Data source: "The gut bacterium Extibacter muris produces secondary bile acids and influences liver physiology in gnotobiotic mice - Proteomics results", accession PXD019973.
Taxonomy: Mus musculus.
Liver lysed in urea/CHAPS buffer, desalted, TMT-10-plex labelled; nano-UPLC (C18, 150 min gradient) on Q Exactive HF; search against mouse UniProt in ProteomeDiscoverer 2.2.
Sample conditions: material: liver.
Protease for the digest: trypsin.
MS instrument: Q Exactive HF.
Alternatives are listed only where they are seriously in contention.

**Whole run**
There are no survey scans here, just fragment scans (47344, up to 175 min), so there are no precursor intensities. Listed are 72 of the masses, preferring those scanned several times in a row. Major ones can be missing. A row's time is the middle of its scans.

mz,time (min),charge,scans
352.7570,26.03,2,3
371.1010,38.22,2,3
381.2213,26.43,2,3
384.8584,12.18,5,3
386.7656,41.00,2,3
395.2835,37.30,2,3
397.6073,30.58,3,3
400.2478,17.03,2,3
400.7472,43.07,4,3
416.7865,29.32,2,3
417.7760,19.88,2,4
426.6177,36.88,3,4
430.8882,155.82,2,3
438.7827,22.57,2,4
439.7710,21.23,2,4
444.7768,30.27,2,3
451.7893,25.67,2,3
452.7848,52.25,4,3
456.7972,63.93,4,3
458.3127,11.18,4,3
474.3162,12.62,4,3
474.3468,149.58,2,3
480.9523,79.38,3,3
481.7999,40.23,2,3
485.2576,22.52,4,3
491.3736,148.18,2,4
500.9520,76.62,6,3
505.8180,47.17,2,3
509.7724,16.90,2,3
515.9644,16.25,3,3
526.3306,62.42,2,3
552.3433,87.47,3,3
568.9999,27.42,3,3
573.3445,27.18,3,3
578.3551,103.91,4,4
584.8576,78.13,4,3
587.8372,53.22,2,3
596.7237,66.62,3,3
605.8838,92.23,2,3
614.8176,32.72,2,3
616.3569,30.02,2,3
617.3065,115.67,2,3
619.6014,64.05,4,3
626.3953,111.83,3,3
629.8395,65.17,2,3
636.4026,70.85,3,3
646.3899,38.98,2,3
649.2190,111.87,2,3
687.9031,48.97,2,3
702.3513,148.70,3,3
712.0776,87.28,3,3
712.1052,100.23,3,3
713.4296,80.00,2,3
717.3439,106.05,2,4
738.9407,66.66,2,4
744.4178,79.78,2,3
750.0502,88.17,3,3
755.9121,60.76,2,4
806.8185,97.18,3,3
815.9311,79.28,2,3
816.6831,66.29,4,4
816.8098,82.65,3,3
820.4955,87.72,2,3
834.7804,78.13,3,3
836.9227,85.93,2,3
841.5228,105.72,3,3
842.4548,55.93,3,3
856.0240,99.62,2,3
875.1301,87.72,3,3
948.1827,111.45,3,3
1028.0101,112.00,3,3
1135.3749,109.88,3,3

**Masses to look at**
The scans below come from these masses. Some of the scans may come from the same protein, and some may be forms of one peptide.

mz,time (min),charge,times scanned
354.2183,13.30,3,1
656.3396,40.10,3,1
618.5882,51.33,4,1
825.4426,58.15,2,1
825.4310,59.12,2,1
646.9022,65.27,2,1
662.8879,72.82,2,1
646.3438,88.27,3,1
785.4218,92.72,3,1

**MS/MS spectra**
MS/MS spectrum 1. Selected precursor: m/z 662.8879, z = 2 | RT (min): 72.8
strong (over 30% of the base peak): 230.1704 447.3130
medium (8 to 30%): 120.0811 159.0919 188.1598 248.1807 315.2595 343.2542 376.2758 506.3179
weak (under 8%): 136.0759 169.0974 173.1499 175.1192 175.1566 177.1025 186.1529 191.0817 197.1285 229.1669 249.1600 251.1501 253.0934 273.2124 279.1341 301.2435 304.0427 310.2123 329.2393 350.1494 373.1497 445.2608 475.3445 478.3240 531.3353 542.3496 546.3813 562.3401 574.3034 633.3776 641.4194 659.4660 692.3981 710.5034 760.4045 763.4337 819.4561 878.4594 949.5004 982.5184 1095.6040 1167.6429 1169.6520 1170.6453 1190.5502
Assignment: (+229.16)-LYWADAK(+229.16)
Conf.: 0.99
Could also be: none
Assigned peaks: 376.2758 (y1), 447.3130 (y2), 562.3401 (y3), 633.3776 (y4), 819.4561 (y5), 982.5184 (y6), 343.2542 (b1), 506.3179 (b2), 692.3981 (b3), 763.4337 (b4), 878.4594 (b5), 949.5004 (b6), 315.2595 (a1), 478.3240 (a2), 350.1494 (int YW), 373.1497 (int WAD), 136.0759 (immonium Y), 159.0919 (immonium W), 230.1704 (cleaved tag)

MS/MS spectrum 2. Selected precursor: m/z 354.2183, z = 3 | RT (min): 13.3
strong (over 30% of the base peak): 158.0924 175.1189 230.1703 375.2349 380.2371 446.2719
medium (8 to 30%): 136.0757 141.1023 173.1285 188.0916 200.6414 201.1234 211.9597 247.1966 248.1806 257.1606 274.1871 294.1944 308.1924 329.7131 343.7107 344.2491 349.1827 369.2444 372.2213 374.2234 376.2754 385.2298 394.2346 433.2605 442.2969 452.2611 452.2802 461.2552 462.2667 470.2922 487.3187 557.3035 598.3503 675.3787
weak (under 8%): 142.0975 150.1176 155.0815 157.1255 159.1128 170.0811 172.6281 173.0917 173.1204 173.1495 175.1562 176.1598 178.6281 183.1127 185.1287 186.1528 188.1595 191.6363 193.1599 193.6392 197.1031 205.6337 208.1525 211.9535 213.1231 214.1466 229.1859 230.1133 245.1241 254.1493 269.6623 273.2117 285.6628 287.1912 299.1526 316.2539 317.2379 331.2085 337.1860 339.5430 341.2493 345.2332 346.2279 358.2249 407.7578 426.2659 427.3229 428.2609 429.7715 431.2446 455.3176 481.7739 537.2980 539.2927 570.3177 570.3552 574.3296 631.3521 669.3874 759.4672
Assignment: (+229.16)-RTQATVR
Conf.: 0.99
Could also be: none
Assigned peaks: 175.1189 (y1), 274.1871 (y2), 375.2349 (y3), 446.2719 (y4), 574.3296 (y5), 675.3787 (y6), 193.6392 (b1 2+), 487.3187 (b2), 308.1924 (b3 2+), 343.7107 (b4 2+), 394.2346 (b5 2+), 158.0924 (y1-NH3), 257.1606 (y2-NH3), 428.2609 (y4-H2O), 557.3035 (y5-NH3), 470.2922 (b2-NH3), 598.3503 (b3-NH3), 669.3874 (b4-NH3), 385.2298 (b5-H2O 2+), 230.1703 (cleaved tag)

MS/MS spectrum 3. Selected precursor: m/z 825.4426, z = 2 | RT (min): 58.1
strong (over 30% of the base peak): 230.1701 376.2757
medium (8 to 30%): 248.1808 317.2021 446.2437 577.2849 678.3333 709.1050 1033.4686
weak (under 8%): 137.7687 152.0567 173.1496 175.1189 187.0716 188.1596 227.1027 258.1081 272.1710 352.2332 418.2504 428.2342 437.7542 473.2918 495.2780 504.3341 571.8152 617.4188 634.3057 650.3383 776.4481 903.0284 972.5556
Assignment: (+229.16)-SEMTPEELQK(+229.16)
Conf.: 0.99
Could also be: none
Assigned peaks: 376.2757 (y1), 504.3341 (y2), 617.4188 (y3), 972.5556 (y6), 317.2021 (b1), 446.2437 (b2), 577.2849 (b3), 678.3333 (b4), 1033.4686 (b7), 428.2342 (b2-H2O), 418.2504 (a2), 650.3383 (a4), 230.1701 (cleaved tag)

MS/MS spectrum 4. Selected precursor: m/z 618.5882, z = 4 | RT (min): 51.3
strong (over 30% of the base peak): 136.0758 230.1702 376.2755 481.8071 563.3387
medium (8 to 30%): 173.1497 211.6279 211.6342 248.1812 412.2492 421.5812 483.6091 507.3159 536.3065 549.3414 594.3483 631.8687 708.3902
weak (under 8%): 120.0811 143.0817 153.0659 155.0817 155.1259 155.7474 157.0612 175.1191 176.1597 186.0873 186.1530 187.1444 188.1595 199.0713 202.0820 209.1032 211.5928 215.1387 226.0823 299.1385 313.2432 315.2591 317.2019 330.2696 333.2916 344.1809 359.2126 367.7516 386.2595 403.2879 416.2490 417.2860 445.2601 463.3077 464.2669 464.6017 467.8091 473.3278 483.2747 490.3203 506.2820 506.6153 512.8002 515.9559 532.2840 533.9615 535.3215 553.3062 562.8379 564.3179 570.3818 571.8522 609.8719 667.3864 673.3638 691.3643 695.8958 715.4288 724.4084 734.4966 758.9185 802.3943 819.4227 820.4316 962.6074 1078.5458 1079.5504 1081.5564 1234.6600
Assignment: (+229.16)-FK(+229.16)VEYHAGGSTQNSMK(+229.16)
Conf.: 0.99
Could also be: none
Assigned peaks: 376.2755 (y1), 507.3159 (y2), 594.3483 (y3), 708.3902 (y4), 1081.5564 (y8), 734.4966 (b2), 367.7516 (b2 2+), 417.2860 (b3 2+), 962.6074 (b4), 481.8071 (b4 2+), 563.3387 (b5 2+), 631.8687 (b6 2+), 421.5812 (b6 3+), 667.3864 (b7 2+), 445.2601 (b7 3+), 695.8958 (b8 2+), 464.2669 (b8 3+), 724.4084 (b9 2+), 483.2747 (b9 3+), 691.3643 (y4-NH3), 819.4227 (y5-NH3), 758.9185 (b10-H2O 2+), 186.0873 (int AGG), 202.0820 (int NS), 209.1032 (int HA), 120.0811 (immonium F), 136.0758 (immonium Y), 230.1702 (cleaved tag), 464.6017 (b8 3+ isotope)

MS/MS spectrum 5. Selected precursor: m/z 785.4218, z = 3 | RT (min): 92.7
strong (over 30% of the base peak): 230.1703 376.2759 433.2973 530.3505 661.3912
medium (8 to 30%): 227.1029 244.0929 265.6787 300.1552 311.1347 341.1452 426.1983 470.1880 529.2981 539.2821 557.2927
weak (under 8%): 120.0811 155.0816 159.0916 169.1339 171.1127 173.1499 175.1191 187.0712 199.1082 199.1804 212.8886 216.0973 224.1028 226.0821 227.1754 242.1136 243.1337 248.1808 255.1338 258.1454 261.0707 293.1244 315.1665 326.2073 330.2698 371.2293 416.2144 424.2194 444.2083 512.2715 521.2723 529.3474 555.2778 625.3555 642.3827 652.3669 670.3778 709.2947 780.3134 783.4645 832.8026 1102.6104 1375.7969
Assignment: SGLGELILPENEPGSSIMPGK(+229.16)
Conf.: 0.99
Could also be: none
Assigned peaks: 376.2759 (y1), 433.2973 (y2), 530.3505 (y3), 265.6787 (y3 2+), 661.3912 (y4), 1102.6104 (y9), 258.1454 (b3), 315.1665 (b4), 444.2083 (b5), 557.2927 (b6), 670.3778 (b7), 783.4645 (b8), 426.1983 (b5-H2O), 539.2821 (b6-H2O), 652.3669 (b7-H2O), 416.2144 (a5), 529.2981 (a6), 642.3827 (a7), 155.0816 (int PG), 171.1127 (int GL), 187.0712 (int GE), 199.1082 (int PE-CO), 199.1804 (int LI-CO), 216.0973 (int EN-CO), 224.1028 (int PGS-H2O), 226.0821 (int EN-H2O), 227.1029 (int PE), 227.1754 (int LI), 242.1136 (int PGS), 243.1337 (int EL), 244.0929 (int EN), 300.1552 (int LGE), 341.1452 (int PEN), 470.1880 (int PENE), 230.1703 (cleaved tag)

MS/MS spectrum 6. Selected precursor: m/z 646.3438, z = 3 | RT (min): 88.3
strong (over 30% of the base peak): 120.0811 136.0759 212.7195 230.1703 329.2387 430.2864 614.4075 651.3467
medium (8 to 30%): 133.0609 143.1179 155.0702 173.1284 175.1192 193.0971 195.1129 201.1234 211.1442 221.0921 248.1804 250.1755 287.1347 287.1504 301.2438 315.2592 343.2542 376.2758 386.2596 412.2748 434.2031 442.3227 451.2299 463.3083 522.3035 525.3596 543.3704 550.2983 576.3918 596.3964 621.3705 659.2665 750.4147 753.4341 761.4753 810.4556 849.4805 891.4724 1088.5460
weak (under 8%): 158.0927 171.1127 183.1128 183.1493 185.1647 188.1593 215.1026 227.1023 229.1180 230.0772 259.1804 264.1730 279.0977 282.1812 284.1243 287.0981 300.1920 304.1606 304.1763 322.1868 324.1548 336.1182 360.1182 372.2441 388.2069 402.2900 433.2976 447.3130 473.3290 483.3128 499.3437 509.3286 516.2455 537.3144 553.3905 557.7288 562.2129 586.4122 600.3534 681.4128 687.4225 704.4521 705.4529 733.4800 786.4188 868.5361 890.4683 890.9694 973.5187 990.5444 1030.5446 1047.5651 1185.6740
Assignment: (+229.16)-VTPPEGYDVVTVFRE
Conf.: 0.99
Could also be: none
Assigned peaks: 304.1606 (y2), 451.2299 (y3), 550.2983 (y4), 651.3467 (y5), 750.4147 (y6), 849.4805 (y7), 329.2387 (b1), 430.2864 (b2), 753.4341 (b5), 810.4556 (b6), 973.5187 (b7), 1088.5460 (b8), 287.1347 (y2-NH3), 434.2031 (y3-NH3), 412.2748 (b2-H2O), 509.3286 (b3-H2O), 301.2438 (a1), 402.2900 (a2), 499.3437 (a3), 282.1812 (int VVT-H2O), 284.1243 (int PEG), 300.1920 (int VVT), 324.1548 (int PPE), 336.1182 (int GYD), 562.2129 (int PEGYD), 659.2665 (int PPEGYD), 120.0811 (immonium F), 136.0759 (immonium Y), 230.1703 (cleaved tag)

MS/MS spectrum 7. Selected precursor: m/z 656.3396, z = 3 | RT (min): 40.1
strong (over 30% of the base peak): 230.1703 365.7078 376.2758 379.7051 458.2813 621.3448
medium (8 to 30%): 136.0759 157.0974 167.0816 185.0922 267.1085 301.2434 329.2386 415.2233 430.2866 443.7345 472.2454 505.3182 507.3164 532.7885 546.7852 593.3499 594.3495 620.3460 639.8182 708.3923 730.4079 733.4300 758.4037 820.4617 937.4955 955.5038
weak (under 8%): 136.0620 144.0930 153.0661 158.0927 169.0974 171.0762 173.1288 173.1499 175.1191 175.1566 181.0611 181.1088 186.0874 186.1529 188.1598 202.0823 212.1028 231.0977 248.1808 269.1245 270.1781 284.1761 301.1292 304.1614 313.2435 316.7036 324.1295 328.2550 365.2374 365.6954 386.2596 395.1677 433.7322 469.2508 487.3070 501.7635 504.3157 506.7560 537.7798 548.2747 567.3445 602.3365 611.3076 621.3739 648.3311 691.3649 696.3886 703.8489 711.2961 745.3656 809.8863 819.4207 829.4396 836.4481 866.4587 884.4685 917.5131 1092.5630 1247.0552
Relative to scan 4, this peptide measures about 504.33 Da lighter. The peaks in common include that scan's y1, y2, y3 and y4. Moved by the same mass, divided by the ion's charge: scan 4's b4 to 458.2813 (b2 here), b6 2+ to 379.7051 (b4 2+ here), b7 2+ to 415.2233 (b5 2+ here), b8 2+ to 443.7345 (b6 2+ here), b9 2+ to 472.2454 (b7 2+ here).
Assignment: (+229.16)-VEYHAGGSTQNSMK(+229.16)
Conf.: 0.99
Could also be: none
Assigned peaks: 376.2758 (y1), 507.3164 (y2), 594.3495 (y3), 708.3923 (y4), 836.4481 (y5), 937.4955 (y6), 469.2508 (y6 2+), 329.2386 (b1), 458.2813 (b2), 621.3448 (b3), 758.4037 (b4), 379.7051 (b4 2+), 829.4396 (b5), 415.2233 (b5 2+), 443.7345 (b6 2+), 472.2454 (b7 2+), 691.3649 (y4-NH3), 819.4207 (y5-NH3), 506.7560 (b8-H2O 2+), 301.2434 (a1), 430.2866 (a2), 593.3499 (a3), 730.4079 (a4), 186.0874 (int AGG), 202.0823 (int NS), 301.1292 (int YH), 136.0759 (immonium Y), 230.1703 (cleaved tag)

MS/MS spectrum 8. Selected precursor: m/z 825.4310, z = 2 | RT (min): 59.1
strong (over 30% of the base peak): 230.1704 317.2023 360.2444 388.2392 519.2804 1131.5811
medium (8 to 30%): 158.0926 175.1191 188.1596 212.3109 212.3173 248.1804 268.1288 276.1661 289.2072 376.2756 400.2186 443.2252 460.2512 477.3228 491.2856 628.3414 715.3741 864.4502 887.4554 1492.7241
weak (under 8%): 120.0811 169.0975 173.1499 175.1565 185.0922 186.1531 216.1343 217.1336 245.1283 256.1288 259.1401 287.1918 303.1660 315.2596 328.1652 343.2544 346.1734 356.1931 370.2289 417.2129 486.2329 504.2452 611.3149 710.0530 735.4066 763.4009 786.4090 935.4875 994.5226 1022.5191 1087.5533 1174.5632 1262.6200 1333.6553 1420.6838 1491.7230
Assignment: (+229.16)-SAMPFTASPAPSTR
Conf.: 0.99
Could also be: none
Assigned peaks: 175.1191 (y1), 276.1661 (y2), 460.2512 (y4), 628.3414 (y6), 715.3741 (y7), 786.4090 (y8), 887.4554 (y9), 1131.5811 (y11), 1262.6200 (y12), 1333.6553 (y13), 317.2023 (b1), 388.2392 (b2), 519.2804 (b3), 763.4009 (b5), 864.4502 (b6), 935.4875 (b7), 1022.5191 (b8), 158.0926 (y1-NH3), 259.1401 (y2-NH3), 346.1734 (y3-NH3), 443.2252 (y4-NH3), 611.3149 (y6-NH3), 370.2289 (b2-H2O), 289.2072 (a1), 360.2444 (a2), 491.2856 (a3), 735.4066 (a5), 994.5226 (a8), 169.0975 (int PA), 185.0922 (int SP), 217.1336 (int PF-CO), 245.1283 (int PF), 256.1288 (int ASP), 417.2129 (int PFTA), 504.2452 (int PFTAS), 120.0811 (immonium F), 230.1704 (cleaved tag)

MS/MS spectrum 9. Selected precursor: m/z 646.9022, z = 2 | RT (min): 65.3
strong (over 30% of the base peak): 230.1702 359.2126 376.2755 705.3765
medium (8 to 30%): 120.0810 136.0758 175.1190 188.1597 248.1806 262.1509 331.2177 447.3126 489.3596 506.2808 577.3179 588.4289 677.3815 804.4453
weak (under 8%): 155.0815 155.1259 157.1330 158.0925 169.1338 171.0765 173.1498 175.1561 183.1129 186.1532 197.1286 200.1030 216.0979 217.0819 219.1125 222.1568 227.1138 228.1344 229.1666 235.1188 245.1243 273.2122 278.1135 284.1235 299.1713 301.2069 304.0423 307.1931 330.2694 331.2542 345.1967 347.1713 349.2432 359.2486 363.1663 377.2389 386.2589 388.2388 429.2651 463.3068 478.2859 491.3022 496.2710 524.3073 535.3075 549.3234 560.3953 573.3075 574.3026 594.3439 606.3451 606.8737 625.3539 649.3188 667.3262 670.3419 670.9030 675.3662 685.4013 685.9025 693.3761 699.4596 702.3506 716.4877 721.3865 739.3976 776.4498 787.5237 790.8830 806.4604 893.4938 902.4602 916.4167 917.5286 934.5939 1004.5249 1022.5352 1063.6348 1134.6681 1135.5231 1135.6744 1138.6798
Assignment: (+229.16)-EFAQVIK(+229.16)
Conf.: 0.99
Could also be: none
Assigned peaks: 376.2755 (y1), 489.3596 (y2), 588.4289 (y3), 716.4877 (y4), 787.5237 (y5), 934.5939 (y6), 359.2126 (b1), 506.2808 (b2), 577.3179 (b3), 705.3765 (b4), 804.4453 (b5), 917.5286 (b6), 359.2486 (y1-NH3), 699.4596 (y4-NH3), 331.2177 (a1), 478.2859 (a2), 549.3234 (a3), 677.3815 (a4), 776.4498 (a5), 200.1030 (int AQ), 219.1125 (int FA), 228.1344 (int QV), 299.1713 (int AQV), 347.1713 (int FAQ), 120.0810 (immonium F), 230.1702 (cleaved tag)
Further peaks fit a co-eluting peptide: (+229.16)-FFTNYESR (2+, m/z 646.83): 175.1190 (y1), 262.1509 (y2), 524.3073 (b2), 625.3539 (b3), 739.3976 (b4), 902.4602 (b5), 916.4167 (y7)

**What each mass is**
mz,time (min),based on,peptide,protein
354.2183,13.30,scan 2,(+229.16)-RTQATVR,Ceacam1
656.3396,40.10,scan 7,(+229.16)-VEYHAGGSTQNSMK(+229.16),Adk
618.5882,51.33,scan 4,(+229.16)-FK(+229.16)VEYHAGGSTQNSMK(+229.16),Adk
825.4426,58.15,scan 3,(+229.16)-SEMTPEELQK(+229.16),Snrpd2
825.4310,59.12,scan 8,(+229.16)-SAMPFTASPAPSTR,Pdlim1
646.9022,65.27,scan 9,(+229.16)-EFAQVIK(+229.16),Fh
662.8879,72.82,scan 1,(+229.16)-LYWADAK(+229.16),Lrp1 (or a close relative)
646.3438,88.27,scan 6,(+229.16)-VTPPEGYDVVTVFRE,Pdlim1
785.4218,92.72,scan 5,SGLGELILPENEPGSSIMPGK(+229.16),Fh

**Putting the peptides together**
- Scans 4 and 7: 2 peptides of Adenosine kinase (Adk, P55264). These scans cover residues 72-87 of its 361 residues.
- Scans 5 and 9: 2 peptides of Fumarate hydratase, mitochondrial (Fh, P97807). These scans cover residues 221-227 and 348-368 of its 507 residues.
- Scans 6 and 8: 2 peptides of PDZ and LIM domain protein 1 (Pdlim1, O70400). These scans cover residues 123-136 and 313-327 of its 327 residues.